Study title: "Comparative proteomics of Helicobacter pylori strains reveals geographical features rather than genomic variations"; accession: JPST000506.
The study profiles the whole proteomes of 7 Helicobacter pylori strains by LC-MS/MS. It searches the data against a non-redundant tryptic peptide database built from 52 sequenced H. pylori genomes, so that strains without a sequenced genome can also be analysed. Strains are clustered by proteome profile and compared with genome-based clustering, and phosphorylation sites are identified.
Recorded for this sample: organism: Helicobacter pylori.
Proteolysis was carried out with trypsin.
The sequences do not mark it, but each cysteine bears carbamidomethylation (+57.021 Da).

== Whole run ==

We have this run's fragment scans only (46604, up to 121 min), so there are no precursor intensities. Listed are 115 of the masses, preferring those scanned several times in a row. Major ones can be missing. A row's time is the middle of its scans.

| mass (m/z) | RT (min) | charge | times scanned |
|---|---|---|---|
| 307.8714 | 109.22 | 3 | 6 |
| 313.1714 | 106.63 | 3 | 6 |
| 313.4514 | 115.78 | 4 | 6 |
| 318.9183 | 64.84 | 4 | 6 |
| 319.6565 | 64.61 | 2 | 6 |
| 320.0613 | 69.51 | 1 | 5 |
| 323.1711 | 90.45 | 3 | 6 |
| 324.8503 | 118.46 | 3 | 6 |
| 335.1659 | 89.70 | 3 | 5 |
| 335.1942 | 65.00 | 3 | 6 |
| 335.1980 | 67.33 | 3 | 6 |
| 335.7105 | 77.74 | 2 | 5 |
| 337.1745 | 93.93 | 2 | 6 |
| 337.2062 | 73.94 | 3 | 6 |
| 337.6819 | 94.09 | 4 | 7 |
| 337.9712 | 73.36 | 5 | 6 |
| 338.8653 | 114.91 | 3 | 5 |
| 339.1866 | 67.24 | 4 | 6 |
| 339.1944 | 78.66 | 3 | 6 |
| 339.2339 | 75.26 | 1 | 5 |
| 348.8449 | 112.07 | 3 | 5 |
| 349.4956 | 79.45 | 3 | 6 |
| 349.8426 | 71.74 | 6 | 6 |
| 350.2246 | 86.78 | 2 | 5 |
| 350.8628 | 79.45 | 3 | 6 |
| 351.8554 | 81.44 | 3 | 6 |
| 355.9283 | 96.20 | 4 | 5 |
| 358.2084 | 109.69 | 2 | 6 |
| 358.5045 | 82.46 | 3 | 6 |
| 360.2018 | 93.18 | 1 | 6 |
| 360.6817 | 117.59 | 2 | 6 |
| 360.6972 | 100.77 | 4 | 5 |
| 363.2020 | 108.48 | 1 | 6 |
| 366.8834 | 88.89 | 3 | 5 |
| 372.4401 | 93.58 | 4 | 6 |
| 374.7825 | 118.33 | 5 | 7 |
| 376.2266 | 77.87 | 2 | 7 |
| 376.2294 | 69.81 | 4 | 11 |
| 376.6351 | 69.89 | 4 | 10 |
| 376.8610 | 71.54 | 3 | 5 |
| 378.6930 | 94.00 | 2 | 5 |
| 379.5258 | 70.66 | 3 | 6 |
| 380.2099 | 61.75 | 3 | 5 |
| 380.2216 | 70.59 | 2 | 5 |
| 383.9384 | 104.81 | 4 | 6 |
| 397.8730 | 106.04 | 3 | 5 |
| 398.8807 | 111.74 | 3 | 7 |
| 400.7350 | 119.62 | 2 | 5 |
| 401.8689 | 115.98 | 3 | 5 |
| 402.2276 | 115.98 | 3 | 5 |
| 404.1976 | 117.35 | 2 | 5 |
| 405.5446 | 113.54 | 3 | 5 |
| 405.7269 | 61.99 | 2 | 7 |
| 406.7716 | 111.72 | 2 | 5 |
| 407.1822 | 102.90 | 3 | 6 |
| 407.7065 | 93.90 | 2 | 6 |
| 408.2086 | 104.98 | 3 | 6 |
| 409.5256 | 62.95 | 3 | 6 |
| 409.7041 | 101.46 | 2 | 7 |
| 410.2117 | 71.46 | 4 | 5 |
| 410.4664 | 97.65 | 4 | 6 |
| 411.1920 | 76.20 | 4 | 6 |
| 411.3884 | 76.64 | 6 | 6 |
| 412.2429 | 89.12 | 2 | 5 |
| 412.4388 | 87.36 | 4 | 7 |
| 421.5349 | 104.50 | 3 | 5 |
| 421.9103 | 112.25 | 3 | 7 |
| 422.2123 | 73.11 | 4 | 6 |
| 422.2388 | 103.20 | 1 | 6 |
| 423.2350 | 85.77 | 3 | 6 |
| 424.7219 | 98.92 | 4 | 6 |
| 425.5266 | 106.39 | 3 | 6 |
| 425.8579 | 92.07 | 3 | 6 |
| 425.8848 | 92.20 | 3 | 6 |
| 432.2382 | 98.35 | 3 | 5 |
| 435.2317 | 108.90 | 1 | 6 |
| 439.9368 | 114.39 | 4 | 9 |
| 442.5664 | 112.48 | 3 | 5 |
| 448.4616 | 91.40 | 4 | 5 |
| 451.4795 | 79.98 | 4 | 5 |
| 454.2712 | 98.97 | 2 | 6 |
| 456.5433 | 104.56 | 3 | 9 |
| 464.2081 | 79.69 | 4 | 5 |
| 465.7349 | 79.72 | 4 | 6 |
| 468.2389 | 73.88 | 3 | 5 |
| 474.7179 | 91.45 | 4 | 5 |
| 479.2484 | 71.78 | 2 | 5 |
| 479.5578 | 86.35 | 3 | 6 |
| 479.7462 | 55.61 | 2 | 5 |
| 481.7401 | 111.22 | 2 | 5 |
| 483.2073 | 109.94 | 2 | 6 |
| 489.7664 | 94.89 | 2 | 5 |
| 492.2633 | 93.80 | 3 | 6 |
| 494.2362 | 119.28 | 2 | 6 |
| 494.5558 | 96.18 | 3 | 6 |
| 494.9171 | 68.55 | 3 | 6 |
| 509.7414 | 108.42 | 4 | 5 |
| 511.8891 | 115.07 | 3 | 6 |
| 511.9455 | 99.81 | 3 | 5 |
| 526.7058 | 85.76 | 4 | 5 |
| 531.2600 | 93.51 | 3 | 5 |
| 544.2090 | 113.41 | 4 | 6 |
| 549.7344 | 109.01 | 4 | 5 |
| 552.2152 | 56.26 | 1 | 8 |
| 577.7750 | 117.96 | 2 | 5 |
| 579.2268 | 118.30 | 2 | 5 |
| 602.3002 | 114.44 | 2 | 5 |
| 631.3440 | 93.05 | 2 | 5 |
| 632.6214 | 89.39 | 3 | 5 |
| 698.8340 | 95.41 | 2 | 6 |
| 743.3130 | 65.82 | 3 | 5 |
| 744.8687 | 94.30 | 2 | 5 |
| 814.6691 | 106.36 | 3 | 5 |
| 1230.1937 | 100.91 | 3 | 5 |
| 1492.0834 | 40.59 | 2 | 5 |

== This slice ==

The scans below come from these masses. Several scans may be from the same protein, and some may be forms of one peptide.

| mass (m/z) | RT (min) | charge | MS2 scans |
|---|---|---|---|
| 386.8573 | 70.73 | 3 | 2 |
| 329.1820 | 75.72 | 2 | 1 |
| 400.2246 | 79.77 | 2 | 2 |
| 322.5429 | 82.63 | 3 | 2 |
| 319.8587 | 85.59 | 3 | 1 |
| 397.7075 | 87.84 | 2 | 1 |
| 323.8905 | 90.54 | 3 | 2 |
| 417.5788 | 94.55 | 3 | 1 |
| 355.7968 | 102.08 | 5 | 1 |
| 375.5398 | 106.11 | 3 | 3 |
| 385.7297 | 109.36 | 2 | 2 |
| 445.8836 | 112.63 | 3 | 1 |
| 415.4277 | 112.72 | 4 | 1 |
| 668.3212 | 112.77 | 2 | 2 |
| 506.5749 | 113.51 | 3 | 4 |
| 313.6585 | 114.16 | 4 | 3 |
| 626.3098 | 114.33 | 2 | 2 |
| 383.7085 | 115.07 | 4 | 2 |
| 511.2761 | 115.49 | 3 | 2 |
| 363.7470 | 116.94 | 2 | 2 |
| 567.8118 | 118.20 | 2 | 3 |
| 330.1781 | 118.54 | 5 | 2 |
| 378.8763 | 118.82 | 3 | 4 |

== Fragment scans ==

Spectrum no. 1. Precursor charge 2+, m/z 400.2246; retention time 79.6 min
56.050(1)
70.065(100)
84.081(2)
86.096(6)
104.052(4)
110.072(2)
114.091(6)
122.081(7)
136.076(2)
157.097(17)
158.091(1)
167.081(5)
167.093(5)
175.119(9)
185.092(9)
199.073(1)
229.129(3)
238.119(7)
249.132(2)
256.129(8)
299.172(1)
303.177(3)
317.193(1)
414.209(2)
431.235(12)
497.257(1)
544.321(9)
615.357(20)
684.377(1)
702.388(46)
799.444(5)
Annotated peaks:
175.119 → y1 +R
317.193 → y3 +AA
431.235 → y4 +N
544.321 → y5 +I
615.357 → y6 +A
702.388 → y7 +S
185.092 → b2 +PS
256.129 → b3 +A
158.091 → y1-NH3
229.129 → y2-NH3
414.209 → y4-NH3
684.377 → y7-H2O
167.081 → b2-H2O
238.119 → b3-H2O
157.097 → a2
799.444 → precursor
299.172 → internal-AIN
70.065 → P immonium
86.096 → L/I immonium
Top hit: PSAINAAR
Posterior probability: 0.99

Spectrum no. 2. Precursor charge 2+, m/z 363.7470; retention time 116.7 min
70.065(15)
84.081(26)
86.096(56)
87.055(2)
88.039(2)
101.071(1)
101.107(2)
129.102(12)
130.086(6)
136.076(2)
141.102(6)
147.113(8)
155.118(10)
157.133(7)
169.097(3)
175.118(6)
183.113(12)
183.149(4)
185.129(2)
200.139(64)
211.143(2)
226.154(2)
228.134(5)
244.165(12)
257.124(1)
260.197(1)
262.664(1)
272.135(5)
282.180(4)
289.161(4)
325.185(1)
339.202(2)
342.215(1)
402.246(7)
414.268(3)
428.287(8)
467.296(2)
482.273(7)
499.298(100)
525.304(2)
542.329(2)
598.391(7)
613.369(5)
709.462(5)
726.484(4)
Annotated peaks:
147.113 → y1 +K
260.197 → y2 +L
428.287 → y4 +PA
598.391 → y6 +GL
467.296 → b5
129.102 → y1-H2O
130.086 → y1-NH3
169.097 → b2-NH3
282.180 → b3-NH3
101.107 → a1
726.484 → precursor
339.202 → internal-GLPA
70.065 → P immonium
84.081 → K-NH3 immonium
86.096 → L/I immonium
Top hit: KGLPALK
Posterior probability: 0.95

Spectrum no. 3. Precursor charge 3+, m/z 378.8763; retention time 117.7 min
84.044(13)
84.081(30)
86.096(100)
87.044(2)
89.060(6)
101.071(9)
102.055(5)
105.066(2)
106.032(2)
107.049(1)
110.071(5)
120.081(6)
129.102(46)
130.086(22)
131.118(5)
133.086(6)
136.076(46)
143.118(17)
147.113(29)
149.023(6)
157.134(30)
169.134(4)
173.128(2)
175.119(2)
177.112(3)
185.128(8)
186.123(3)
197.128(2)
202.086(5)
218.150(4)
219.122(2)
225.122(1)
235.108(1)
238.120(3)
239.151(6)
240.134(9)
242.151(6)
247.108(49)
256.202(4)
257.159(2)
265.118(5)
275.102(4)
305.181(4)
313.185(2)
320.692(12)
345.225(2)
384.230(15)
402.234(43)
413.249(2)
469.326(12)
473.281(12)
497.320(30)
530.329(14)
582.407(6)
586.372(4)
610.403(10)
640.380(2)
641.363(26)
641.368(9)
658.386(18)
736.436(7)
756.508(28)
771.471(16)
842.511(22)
Annotated peaks:
147.113 → y1 +K
218.150 → y2 +A
305.181 → y3 +S
402.234 → y4 +P
530.329 → y5 +K
658.386 → y6 +Q
771.471 → y7 +L
842.511 → y8 +A
129.102 → y1-H2O
130.086 → y1-NH3
640.380 → y6-H2O
641.363 → y6-NH3
320.692 → y6-H2O 2+
413.249 → y8-NH3 2+
275.102 → b2-H2O
102.055 → a1
265.118 → a2
157.134 → internal-AL-CO
185.128 → internal-AL
235.108 → internal-YA
242.151 → internal-LQ
257.159 → internal-QK
313.185 → internal-ALQ
84.044 → E-H2O immonium
84.081 → K-NH3 immonium
86.096 → L/I immonium
101.071 → Q immonium
136.076 → Y immonium
Top hit: EYALQKPSAK
Posterior probability: 0.99

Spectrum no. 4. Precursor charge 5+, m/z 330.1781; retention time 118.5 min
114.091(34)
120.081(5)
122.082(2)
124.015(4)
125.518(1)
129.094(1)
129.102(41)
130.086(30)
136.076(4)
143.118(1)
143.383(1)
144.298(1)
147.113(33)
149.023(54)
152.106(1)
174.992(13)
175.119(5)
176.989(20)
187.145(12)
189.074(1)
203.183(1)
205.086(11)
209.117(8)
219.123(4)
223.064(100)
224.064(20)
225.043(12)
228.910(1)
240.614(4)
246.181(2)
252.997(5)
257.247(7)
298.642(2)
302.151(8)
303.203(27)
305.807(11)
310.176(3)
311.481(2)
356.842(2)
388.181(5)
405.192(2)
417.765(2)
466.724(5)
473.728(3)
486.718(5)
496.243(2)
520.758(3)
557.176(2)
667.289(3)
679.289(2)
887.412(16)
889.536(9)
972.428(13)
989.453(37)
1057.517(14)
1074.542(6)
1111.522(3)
Annotated peaks:
147.113 → y1 +K
246.181 → y2 +V
303.203 → y3 +G
152.106 → y3 2+
388.181 → b4
298.642 → b6 2+ +HA
466.724 → b9 2+ +AQH
311.481 → b9 3+
989.453 → b10 +G
129.102 → y1-H2O
130.086 → y1-NH3
972.428 → b10-NH3
486.718 → b10-NH3 2+
Top hit: KGSDHAAQHGIELGVK
Posterior probability: 0.85

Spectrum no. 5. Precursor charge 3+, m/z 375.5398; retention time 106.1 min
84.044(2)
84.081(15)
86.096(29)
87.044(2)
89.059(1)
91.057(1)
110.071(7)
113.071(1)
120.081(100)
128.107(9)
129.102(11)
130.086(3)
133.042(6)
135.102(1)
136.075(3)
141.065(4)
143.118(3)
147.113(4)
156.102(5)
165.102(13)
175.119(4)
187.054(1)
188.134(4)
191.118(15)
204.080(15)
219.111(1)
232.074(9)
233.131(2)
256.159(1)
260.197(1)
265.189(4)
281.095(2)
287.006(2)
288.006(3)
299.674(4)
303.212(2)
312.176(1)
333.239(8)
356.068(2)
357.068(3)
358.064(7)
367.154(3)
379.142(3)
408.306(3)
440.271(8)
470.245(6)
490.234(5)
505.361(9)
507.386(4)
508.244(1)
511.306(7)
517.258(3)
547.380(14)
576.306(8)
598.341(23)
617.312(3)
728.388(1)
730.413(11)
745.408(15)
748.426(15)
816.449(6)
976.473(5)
Annotated peaks:
175.119 → y1 +R
470.245 → y4 +SHA
598.341 → y5 +K
299.674 → y5 2+
745.408 → y6 +F
728.388 → y6-NH3
84.081 → K-NH3 immonium
110.071 → H immonium
120.081 → F immonium
Top hit: KHNFKSHAR
Posterior probability: 0.45
Apparently also in the isolation window: FCAFSAHRK/3 at m/z 375.19, with y1 147.113, y2 303.212, b3 379.142, y3 440.271, y4 511.306, y7 816.449, y8 976.473

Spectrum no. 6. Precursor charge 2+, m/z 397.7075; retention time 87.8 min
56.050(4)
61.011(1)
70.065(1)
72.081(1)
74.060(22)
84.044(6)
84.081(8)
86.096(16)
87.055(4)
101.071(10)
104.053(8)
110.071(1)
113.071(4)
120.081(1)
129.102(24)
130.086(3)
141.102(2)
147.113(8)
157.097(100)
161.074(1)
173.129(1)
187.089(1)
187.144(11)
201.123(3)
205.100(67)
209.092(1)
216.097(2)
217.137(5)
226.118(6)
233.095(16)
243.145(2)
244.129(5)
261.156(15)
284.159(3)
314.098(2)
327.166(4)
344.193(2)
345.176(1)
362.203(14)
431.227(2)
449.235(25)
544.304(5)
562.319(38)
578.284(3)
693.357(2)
Annotated peaks:
147.113 → y1 +K
261.156 → y2 +N
362.203 → y3 +T
449.235 → y4 +S
562.319 → y5 +L
693.357 → y6 +M
233.095 → b2 +TM
129.102 → y1-H2O
130.086 → y1-NH3
243.145 → y2-H2O
244.129 → y2-NH3
344.193 → y3-H2O
345.176 → y3-NH3
431.227 → y4-H2O
544.304 → y5-H2O
74.060 → a1
205.100 → a2
173.129 → internal-LS-CO
201.123 → internal-LS
216.097 → internal-TN
84.081 → K-NH3 immonium
86.096 → L/I immonium
87.055 → N immonium
104.053 → M immonium
Top hit: TMLSTNK
Posterior probability: 0.99

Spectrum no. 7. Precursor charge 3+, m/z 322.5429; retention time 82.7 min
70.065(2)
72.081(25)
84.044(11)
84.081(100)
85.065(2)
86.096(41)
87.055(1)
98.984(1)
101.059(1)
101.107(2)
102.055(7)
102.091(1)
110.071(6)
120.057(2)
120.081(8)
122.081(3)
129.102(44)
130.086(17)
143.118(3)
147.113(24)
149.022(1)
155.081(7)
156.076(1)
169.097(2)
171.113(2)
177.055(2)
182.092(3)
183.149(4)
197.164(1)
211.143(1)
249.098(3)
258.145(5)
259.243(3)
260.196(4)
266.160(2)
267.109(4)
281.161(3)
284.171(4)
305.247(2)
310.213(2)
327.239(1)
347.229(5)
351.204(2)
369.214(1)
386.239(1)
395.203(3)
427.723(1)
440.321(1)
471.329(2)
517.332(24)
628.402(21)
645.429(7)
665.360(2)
Annotated peaks:
147.113 → y1 +K
284.171 → y2 +H
327.239 → b3 +KVV
440.321 → b4 +I
129.102 → y1-H2O
130.086 → y1-NH3
266.160 → y2-H2O
395.203 → y3-H2O
211.143 → b2-NH3
310.213 → b3-NH3
101.107 → a1
72.081 → V immonium
84.044 → E-H2O immonium
84.081 → K-NH3 immonium
86.096 → L/I immonium
102.055 → E immonium
110.071 → H immonium
Top hit: KVVIIEHK
Posterior probability: 0.95

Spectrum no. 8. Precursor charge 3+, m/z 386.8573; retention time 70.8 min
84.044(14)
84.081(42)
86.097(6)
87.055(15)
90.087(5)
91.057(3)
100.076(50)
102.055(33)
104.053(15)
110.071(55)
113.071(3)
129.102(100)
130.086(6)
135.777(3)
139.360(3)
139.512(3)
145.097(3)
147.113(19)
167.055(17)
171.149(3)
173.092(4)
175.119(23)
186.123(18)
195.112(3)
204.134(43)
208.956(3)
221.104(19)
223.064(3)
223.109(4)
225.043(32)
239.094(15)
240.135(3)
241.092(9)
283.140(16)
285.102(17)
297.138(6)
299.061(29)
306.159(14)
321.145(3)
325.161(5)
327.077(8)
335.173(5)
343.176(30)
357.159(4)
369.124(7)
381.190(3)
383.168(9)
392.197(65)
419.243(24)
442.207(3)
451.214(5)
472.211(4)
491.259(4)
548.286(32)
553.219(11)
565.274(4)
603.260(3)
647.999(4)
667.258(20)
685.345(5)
Annotated peaks:
175.119 → y1 +R
306.159 → y2 +M
419.243 → y3 +I
548.286 → y4 +E
685.345 → y5 +H
343.176 → y5 2+
451.214 → y7 2+ +SE
173.092 → b3 2+ +EKS
442.207 → y7-H2O 2+
240.135 → b2-H2O
297.138 → b5-H2O 2+
102.055 → a1
84.044 → E-H2O immonium
84.081 → K-NH3 immonium
86.097 → L/I immonium
104.053 → M immonium
110.071 → H immonium
Top hit: EKSEHEIMR
Posterior probability: 0.99

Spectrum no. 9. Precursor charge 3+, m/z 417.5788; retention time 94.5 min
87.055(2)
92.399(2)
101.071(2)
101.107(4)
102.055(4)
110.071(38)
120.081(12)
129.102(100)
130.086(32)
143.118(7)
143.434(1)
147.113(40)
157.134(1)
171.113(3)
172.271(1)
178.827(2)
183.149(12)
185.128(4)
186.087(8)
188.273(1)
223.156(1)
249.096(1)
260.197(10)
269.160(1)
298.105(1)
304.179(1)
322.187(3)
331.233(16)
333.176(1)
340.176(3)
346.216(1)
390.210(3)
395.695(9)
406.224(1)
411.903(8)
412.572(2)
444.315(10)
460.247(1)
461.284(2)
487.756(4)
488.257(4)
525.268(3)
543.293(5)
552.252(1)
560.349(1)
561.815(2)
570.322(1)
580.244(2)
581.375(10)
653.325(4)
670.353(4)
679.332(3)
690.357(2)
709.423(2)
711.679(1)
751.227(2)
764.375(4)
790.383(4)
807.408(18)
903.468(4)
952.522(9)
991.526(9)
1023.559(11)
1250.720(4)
Annotated peaks:
147.113 → y1 +K
260.197 → y2 +L
331.233 → y3 +A
444.315 → y4 +I
581.375 → y5 +H
709.423 → y6 +Q
952.522 → y8 +NE
1023.559 → y9 +A
561.815 → y10 2+ +V
670.353 → b6
807.408 → b7 +H
991.526 → b9 +IA
129.102 → y1-H2O
130.086 → y1-NH3
525.268 → b5-NH3
653.325 → b6-NH3
790.383 → b7-NH3
395.695 → b7-NH3 2+
903.468 → b8-NH3
487.756 → b9-NH3 2+
101.107 → a1
411.903 → precursor-NH3 3+
1250.720 → precursor
143.118 → internal-VA-CO
157.134 → internal-IA-CO
171.113 → internal-VA
185.128 → internal-IA
186.087 → internal-AN
322.187 → internal-HIA
87.055 → N immonium
101.071 → Q immonium
102.055 → E immonium
110.071 → H immonium
488.257 → b9-NH3 2+ isotope
Top hit: KVANEQHIALK
Posterior probability: 0.99

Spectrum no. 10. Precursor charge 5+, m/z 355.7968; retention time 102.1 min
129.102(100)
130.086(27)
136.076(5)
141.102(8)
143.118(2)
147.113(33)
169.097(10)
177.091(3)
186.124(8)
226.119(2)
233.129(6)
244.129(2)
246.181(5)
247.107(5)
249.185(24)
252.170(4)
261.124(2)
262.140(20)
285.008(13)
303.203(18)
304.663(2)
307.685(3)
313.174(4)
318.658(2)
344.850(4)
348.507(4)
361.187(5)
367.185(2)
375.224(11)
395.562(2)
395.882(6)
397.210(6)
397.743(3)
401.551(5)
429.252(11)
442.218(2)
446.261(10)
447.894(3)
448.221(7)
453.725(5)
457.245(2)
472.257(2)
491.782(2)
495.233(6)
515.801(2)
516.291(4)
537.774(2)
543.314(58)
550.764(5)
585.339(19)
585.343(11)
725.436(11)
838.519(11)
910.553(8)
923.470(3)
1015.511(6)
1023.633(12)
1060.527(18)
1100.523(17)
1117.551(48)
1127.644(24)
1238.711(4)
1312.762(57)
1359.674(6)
Against scan 4, this peptide measures about 128.09 Da heavier. Shared peaks include scan 4's y1, y2 and y3. Shifted by that mass: that scan's b10 to 1117.551 (b11 here).
Annotated peaks:
147.113 → y1 +K
246.181 → y2 +V
303.203 → y3 +G
129.102 → b2 2+ +KK
923.470 → b9
1060.527 → b10 +H
1117.551 → b11 +G
1359.674 → b13 +IE
130.086 → y1-NH3
318.658 → b6-NH3 2+
453.725 → b9-NH3 2+
1100.523 → b11-NH3
550.764 → b11-NH3 2+
Top hit: KKGSDHAAQHGIELGVK
Posterior probability: 0.85
Alternatives: KKASDHAAQHGVELGVK, 0.10

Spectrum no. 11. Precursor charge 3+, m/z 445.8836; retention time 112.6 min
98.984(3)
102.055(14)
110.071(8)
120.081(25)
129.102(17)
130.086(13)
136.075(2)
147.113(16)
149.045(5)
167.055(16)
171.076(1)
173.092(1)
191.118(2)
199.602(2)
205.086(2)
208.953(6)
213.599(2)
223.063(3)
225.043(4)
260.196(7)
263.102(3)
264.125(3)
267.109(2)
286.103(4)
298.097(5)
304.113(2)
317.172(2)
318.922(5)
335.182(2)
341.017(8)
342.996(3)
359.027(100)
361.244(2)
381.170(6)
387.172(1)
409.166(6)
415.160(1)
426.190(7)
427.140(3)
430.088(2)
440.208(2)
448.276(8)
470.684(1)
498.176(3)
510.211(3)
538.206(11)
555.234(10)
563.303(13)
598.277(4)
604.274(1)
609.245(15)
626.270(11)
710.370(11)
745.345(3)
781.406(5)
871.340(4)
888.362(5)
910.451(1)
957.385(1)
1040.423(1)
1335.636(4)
Annotated peaks:
147.113 → y1 +K
260.196 → y2 +L
361.244 → y3 +T
448.276 → y4 +S
563.303 → y5 +D
710.370 → y6 +F
781.406 → y7 +A
910.451 → y8 +E
604.274 → y10 2+ +CH
426.190 → b3 +KCH
213.599 → b3 2+
555.234 → b4 +E
626.270 → b5 +A
387.172 → b6 2+ +F
888.362 → b7 +D
129.102 → y1-H2O
130.086 → y1-NH3
409.166 → b3-NH3
205.086 → b3-NH3 2+
538.206 → b4-NH3
609.245 → b5-NH3
871.340 → b7-NH3
957.385 → b8-H2O
598.277 → a5
440.208 → precursor-NH3 3+
1335.636 → precursor
263.102 → internal-FD
267.109 → internal-HE
286.103 → internal-DST-H2O
298.097 → internal-CH
304.113 → internal-DST
427.140 → internal-CHE
498.176 → internal-CHEA
102.055 → E immonium
110.071 → H immonium
120.081 → F immonium
Top hit: KCHEAFDSTLK
Posterior probability: 0.99

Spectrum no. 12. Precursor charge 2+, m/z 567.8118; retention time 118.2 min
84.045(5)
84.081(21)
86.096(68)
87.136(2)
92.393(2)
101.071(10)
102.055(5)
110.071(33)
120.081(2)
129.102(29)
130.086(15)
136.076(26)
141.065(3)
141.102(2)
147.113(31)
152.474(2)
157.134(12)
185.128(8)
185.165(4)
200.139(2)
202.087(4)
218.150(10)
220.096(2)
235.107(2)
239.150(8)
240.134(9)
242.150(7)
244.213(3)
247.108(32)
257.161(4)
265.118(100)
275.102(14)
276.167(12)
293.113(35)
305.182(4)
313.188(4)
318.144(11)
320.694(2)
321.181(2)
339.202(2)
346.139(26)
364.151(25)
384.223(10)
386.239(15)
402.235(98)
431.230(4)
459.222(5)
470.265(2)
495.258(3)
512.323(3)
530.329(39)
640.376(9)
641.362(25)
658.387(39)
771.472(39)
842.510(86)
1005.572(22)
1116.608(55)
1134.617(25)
Same neutral mass as scan 3, in a different charge state and at about the same time. Shared peaks include scan 3's y1, y2, y3, y4, y5, y6, y7 and y8.
Annotated peaks:
147.113 → y1 +K
218.150 → y2 +A
305.182 → y3 +S
402.235 → y4 +P
530.329 → y5 +K
658.387 → y6 +Q
771.472 → y7 +L
386.239 → y7 2+
842.510 → y8 +A
1005.572 → y9 +Y
293.113 → b2 +EY
364.151 → b3 +A
129.102 → y1-H2O
130.086 → y1-NH3
200.139 → y2-H2O
384.223 → y4-H2O
512.323 → y5-H2O
640.376 → y6-H2O
641.362 → y6-NH3
320.694 → y6-H2O 2+
321.181 → y6-NH3 2+
275.102 → b2-H2O
346.139 → b3-H2O
459.222 → b4-H2O
102.055 → a1
265.118 → a2
1134.617 → precursor
157.134 → internal-AL-CO
185.128 → internal-AL
235.107 → internal-YA
242.150 → internal-LQ
257.161 → internal-QK
313.188 → internal-ALQ
84.045 → E-H2O immonium
84.081 → K-NH3 immonium
86.096 → L/I immonium
101.071 → Q immonium
136.076 → Y immonium
Top hit: EYALQKPSAK
Posterior probability: 0.99

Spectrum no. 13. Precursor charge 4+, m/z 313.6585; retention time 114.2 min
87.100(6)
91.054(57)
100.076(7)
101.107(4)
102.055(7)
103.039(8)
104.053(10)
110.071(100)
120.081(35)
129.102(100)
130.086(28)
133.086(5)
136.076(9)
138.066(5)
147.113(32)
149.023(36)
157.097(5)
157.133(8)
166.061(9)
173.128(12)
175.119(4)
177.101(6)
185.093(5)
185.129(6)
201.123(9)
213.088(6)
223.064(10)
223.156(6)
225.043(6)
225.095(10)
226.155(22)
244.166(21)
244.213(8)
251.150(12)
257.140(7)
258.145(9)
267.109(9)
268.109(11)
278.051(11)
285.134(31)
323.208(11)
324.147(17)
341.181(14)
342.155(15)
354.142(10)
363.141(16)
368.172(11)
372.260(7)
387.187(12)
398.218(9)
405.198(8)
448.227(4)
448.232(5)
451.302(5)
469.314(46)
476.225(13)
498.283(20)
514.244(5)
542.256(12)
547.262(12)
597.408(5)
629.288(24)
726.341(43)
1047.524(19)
Annotated peaks:
147.113 → y1 +K
405.198 → y3 +EE
542.256 → y4 +H
629.288 → y5 +S
726.341 → y6 +P
1047.524 → y9 +HLA
342.155 → b3 +GFH
129.102 → y1-H2O
130.086 → y1-NH3
258.145 → y2-H2O
387.187 → y3-H2O
324.147 → b3-H2O
177.101 → a2
354.142 → internal-SHE
398.218 → internal-FHL
101.107 → K immonium
102.055 → E immonium
110.071 → H immonium
120.081 → F immonium
Top hit: GFHLAPSHEEK
Posterior probability: 0.99

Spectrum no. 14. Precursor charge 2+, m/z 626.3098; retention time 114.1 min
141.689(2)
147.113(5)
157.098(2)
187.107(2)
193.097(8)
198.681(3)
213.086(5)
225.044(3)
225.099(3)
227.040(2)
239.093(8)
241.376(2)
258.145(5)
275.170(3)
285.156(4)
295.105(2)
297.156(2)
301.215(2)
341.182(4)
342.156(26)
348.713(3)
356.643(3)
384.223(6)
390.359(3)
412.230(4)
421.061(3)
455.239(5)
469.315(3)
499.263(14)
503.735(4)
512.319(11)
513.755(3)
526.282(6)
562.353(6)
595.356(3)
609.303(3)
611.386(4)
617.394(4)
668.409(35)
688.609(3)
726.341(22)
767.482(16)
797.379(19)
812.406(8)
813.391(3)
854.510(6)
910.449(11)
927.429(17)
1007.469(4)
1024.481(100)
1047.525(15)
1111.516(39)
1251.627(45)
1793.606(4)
Same neutral mass as scan 13, at another charge and at about the same time. Shared peaks include that scan's b3, y1, y6 and y9.
Annotated peaks:
147.113 → y1 +K
726.341 → y6
797.379 → y7 +A
910.449 → y8 +L
1047.525 → y9 +H
342.156 → b3 +GFH
455.239 → b4 +L
526.282 → b5 +A
258.145 → y2-H2O
Top hit: GFHLAPSHEEK
Posterior probability: 0.99

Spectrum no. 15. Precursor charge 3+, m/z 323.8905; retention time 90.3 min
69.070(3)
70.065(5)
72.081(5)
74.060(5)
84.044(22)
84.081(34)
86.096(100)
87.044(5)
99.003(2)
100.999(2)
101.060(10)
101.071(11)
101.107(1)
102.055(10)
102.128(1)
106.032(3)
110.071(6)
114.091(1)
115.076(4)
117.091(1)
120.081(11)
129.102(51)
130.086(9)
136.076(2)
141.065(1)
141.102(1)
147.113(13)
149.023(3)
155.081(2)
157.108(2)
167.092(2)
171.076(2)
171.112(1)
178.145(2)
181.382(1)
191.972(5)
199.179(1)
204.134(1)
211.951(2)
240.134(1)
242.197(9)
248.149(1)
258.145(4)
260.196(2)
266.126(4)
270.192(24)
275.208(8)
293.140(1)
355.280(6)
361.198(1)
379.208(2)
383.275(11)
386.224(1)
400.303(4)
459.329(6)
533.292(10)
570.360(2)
Annotated peaks:
147.113 → y1 +K
74.060 → y1 2+
275.208 → y2 +K
459.329 → y4 +AI
270.192 → b2 +RL
383.275 → b3 +I
129.102 → y1-H2O
130.086 → y1-NH3
570.360 → y5-NH3
242.197 → a2
355.280 → a3
84.044 → Q-NH3 immonium
84.081 → K-NH3 immonium
86.096 → L/I immonium
101.071 → Q immonium
101.107 → K immonium
Top hit: RLIQAIKK
Posterior probability: 0.75

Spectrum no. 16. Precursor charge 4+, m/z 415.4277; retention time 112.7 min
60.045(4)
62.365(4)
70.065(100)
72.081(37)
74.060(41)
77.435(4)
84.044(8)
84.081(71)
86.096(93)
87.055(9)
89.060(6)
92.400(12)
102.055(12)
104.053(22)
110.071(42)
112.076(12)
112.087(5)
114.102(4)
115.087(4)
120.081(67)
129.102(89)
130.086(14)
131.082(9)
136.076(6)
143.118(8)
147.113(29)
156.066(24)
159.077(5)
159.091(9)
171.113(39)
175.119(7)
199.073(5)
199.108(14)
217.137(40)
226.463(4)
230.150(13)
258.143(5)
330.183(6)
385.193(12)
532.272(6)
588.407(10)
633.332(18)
Annotated peaks: -
Top hit: not identified

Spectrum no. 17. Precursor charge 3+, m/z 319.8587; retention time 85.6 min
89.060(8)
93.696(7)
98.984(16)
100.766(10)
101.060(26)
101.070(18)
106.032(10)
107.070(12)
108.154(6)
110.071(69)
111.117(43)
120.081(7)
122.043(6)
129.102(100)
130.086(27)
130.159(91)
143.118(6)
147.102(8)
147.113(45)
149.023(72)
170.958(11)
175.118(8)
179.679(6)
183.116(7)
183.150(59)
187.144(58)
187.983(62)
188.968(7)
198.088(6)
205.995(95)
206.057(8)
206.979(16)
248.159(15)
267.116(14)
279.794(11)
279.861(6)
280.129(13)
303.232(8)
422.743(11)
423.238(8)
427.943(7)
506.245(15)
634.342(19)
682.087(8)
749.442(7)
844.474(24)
Annotated peaks:
147.113 → y1 +K
248.159 → y2 +T
506.245 → y4 +EE
634.342 → y5 +K
844.474 → y7 +PL
422.743 → y7 2+
129.102 → y1-H2O
130.086 → y1-NH3
183.150 → a2
Top hit: IPLKEETK
Posterior probability: 0.90

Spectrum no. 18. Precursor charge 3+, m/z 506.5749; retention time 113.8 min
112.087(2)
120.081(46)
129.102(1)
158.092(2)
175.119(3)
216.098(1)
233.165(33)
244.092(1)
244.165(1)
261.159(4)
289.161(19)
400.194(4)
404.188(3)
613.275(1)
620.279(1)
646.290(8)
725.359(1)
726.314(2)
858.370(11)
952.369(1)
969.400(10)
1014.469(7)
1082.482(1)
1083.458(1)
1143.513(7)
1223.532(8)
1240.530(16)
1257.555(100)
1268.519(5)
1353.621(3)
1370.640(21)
Annotated peaks:
175.119 → y1 +R
289.161 → y3 +GG
404.188 → y4 +D
646.290 → y6 +NQ
858.370 → y8 +PD
1014.469 → y9 +R
1143.513 → y10 +E
1257.555 → y11 +N
1370.640 → y12 +I
261.159 → b2 +FI
158.092 → y1-NH3
1240.530 → y11-NH3
620.279 → y11-H2O 2+
1353.621 → y12-NH3
233.165 → a2
216.098 → internal-NE-CO
244.092 → internal-NE
400.194 → internal-NER
112.087 → R-NH3 immonium
120.081 → F immonium
Top hit: FINERPDNQDGGR
Posterior probability: 0.99

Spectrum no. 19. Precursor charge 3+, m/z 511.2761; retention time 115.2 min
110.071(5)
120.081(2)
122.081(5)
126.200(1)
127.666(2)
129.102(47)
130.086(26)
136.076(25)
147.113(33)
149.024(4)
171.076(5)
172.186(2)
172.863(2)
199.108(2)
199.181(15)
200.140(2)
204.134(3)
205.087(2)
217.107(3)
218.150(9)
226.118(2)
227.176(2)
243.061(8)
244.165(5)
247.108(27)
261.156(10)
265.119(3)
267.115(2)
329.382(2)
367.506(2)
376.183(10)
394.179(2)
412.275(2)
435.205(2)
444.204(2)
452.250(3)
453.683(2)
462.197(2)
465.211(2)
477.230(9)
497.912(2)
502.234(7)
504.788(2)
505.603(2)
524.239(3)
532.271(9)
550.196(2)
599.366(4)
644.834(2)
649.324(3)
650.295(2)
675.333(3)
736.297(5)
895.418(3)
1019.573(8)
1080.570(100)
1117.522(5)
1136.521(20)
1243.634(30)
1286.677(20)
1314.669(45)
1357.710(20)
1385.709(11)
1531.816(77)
Annotated peaks:
147.113 → y1 +K
218.150 → y2 +A
452.250 → y4 +YA
412.275 → b3 +VRR
1080.570 → b9
1243.634 → b10 +Y
1314.669 → b11 +A
1385.709 → b12 +A
129.102 → y1-H2O
130.086 → y1-NH3
200.140 → y2-H2O
649.324 → y6-NH3
435.205 → y8-NH3 2+
532.271 → b9-NH3 2+
1286.677 → a11
1357.710 → a12
505.603 → precursor-NH3 3+
1531.816 → precursor
110.071 → H immonium
136.076 → Y immonium
Top hit: VRRPHYGVDYAAK
Posterior probability: 0.90

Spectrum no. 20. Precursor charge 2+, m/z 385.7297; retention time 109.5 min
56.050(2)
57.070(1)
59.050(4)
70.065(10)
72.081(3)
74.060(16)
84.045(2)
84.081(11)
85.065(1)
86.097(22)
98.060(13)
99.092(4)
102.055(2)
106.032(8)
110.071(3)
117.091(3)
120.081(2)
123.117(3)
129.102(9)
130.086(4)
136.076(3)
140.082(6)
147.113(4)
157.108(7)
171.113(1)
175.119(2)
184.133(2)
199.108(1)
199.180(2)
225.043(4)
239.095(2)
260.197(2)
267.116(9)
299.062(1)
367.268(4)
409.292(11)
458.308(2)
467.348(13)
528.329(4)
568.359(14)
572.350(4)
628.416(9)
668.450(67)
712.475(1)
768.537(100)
Annotated peaks:
175.119 → y1 +R
458.308 → y4 +ALV
572.350 → y5 +N
199.108 → b2 +TP
157.108 → y1-H2O
74.060 → a1
171.113 → a2
70.065 → P immonium
72.081 → V immonium
86.097 → L/I immonium
Top hit: TPNALVR
Posterior probability: 0.85

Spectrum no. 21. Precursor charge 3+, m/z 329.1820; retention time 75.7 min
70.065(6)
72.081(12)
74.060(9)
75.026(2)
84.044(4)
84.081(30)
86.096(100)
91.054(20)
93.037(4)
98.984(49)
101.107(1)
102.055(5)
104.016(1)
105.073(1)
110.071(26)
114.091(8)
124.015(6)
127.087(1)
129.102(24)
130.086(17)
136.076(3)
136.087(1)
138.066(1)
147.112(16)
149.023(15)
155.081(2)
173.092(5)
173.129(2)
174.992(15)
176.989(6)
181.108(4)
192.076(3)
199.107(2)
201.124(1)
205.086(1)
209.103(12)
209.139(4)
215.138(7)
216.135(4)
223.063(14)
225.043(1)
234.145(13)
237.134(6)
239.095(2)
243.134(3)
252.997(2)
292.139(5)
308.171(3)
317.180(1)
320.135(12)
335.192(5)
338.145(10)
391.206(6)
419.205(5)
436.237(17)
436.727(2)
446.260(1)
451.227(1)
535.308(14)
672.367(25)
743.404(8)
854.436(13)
Annotated peaks:
147.112 → y1 +K
74.060 → y1 2+
234.145 → y2 +S
335.192 → y3 +T
436.237 → y4 +T
535.308 → y5 +V
672.367 → y6 +H
743.404 → y7 +A
436.727 → y8 2+ +E
243.134 → b2 +LE
451.227 → b4 +AH
129.102 → y1-H2O
130.086 → y1-NH3
216.135 → y2-H2O
317.180 → y3-H2O
854.436 → y8-H2O
215.138 → a2
173.129 → internal-VT-CO
181.108 → internal-AH-CO
201.124 → internal-VT
209.103 → internal-AH
209.139 → internal-HV-CO
237.134 → internal-HV
308.171 → internal-AHV
320.135 → internal-EAH-H2O
338.145 → internal-EAH
72.081 → V immonium
84.044 → E-H2O immonium
84.081 → K-NH3 immonium
86.096 → L/I immonium
101.107 → K immonium
102.055 → E immonium
110.071 → H immonium
Top hit: LEAHVTTSK
Posterior probability: 0.99

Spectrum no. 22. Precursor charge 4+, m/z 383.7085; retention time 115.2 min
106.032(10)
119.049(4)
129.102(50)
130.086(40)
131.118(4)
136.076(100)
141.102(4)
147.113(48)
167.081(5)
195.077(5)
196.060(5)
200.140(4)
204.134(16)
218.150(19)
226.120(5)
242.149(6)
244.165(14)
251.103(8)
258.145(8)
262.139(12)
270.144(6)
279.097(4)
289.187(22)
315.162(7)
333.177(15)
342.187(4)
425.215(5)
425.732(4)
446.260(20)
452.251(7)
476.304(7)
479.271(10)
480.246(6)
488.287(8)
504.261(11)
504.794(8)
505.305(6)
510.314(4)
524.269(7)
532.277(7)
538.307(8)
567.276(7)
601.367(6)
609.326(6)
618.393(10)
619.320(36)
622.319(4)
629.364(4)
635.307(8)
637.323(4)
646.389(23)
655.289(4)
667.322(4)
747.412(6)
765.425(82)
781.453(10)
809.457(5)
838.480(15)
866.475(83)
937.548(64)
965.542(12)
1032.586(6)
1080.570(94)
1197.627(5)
The same neutral mass as scan 19, at another charge and at about the same time. Recurring here: scan 19's b9, y1, y2 and y4.
Annotated peaks:
147.113 → y1 +K
218.150 → y2 +A
289.187 → y3 +A
452.251 → y4 +Y
567.276 → y5 +D
646.389 → b5
809.457 → b6 +Y
866.475 → b7 +G
965.542 → b8 +V
1080.570 → b9 +D
622.319 → b10 2+ +Y
129.102 → y1-H2O
130.086 → y1-NH3
200.140 → y2-H2O
629.364 → b5-NH3
532.277 → b9-NH3 2+
618.393 → a5
781.453 → a6
838.480 → a7
937.548 → a8
251.103 → internal-DY-CO
279.097 → internal-DY
136.076 → Y immonium
Top hit: VRRPHYGVDYAAK
Posterior probability: 0.99

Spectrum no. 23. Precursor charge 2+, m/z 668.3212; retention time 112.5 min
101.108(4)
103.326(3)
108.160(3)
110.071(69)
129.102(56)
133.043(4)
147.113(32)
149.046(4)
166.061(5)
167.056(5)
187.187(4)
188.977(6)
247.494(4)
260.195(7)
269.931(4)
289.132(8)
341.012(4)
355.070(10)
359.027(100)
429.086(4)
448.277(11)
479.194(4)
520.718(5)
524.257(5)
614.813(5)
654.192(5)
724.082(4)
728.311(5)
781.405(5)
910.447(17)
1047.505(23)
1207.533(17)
The same neutral mass as scan 11, in a different charge state and at about the same time. Recurring here: scan 11's y1, y2, y4, y7 and y8.
Annotated peaks:
147.113 → y1 +K
260.195 → y2 +L
448.277 → y4 +ST
781.405 → y7 +AFD
910.447 → y8 +E
1047.505 → y9 +H
524.257 → y9 2+
1207.533 → y10 +C
289.132 → b2 +KC
129.102 → y1-H2O
479.194 → b8-H2O 2+
101.108 → a1
110.071 → H immonium
133.043 → C(cam) immonium
Top hit: KCHEAFDSTLK
Posterior probability: 0.99

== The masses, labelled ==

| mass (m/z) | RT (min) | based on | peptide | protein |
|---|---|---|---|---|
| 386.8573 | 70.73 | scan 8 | EKSEHEIMR | gdhA |
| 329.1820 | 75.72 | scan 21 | LEAHVTTSK | hopQ |
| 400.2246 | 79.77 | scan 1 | PSAINAAR | babB |
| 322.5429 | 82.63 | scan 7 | KVVIIEHK | Peptidoglycan DD-metalloendopeptidase family protein (A0A7K1P0R6) |
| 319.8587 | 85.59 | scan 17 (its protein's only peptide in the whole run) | IPLKEETK | Hydrogenase assembly protein HupF (A0A1A9H6L5) (rests on one peptide) |
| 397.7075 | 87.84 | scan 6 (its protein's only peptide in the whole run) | TMLSTNK | Outer membrane protein (A0AB36KDL6) (rests on one peptide) |
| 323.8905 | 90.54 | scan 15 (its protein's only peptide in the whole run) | RLIQAIKK (uncertain) | Motility associated factor glycosyltransferase family protein (A0A7K1NYX0), if the peptide is right (rests on one peptide) |
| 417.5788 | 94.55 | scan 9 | KVANEQHIALK | Aminodeoxyfutalosine nucleosidase (A0A2T6VMT5) |
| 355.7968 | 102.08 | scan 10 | KKGSDHAAQHGIELGVK | babB |
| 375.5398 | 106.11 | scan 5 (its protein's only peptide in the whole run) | KHNFKSHAR (only a guess) | Competence protein (A0A7Z6SRD1), if the peptide is right (rests on one peptide) |
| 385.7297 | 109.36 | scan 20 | TPNALVR | Peptidoglycan DD-metalloendopeptidase family protein (A0A7K1P0R6) |
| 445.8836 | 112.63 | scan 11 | KCHEAFDSTLK | Uncharacterized protein (A0AB73RHY1) |
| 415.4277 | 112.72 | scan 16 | unlabelled | - |
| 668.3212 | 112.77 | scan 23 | KCHEAFDSTLK | Uncharacterized protein (A0AB73RHY1) |
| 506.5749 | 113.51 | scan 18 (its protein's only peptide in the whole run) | FINERPDNQDGGR | TonB-dependent receptor family protein (A0A7K1P0Z6) (rests on one peptide) |
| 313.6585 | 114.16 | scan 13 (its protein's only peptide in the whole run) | GFHLAPSHEEK | Flagellar protein (A0A7K1P1M1) (rests on one peptide) |
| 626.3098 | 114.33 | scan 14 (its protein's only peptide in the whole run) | GFHLAPSHEEK | Flagellar protein (A0A7K1P1M1) (rests on one peptide) |
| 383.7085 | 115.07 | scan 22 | VRRPHYGVDYAAK | Metalloendopeptidase like protein (A0A377IRH3) |
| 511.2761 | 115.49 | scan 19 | VRRPHYGVDYAAK | Metalloendopeptidase like protein (A0A377IRH3) |
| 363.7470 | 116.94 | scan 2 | KGLPALK | babB |
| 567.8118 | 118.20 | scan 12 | EYALQKPSAK | a variant or close relative of gdhA |
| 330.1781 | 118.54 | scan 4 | KGSDHAAQHGIELGVK | babB |
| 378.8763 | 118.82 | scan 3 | EYALQKPSAK | a variant or close relative of gdhA |

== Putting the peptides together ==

- Scans 1, 2, 4 and 10: 4 peptides of Adhesin-binding fucosylated histo-blood group antigen (babB, Q7WV77). These scans cover residues 76-83, 189-195 and 693-709 of its 734 residues.
- Scans 3, 8 and 12: 2 peptides of NADP-specific glutamate dehydrogenase (gdhA, Q9ZKD8) or of its close relatives.
- Scans 7 and 20: 2 peptides of Peptidoglycan DD-metalloendopeptidase family protein (F7218_05210, A0A7K1P0R6). These scans cover residues 313-319 and 337-344 of its 400 residues.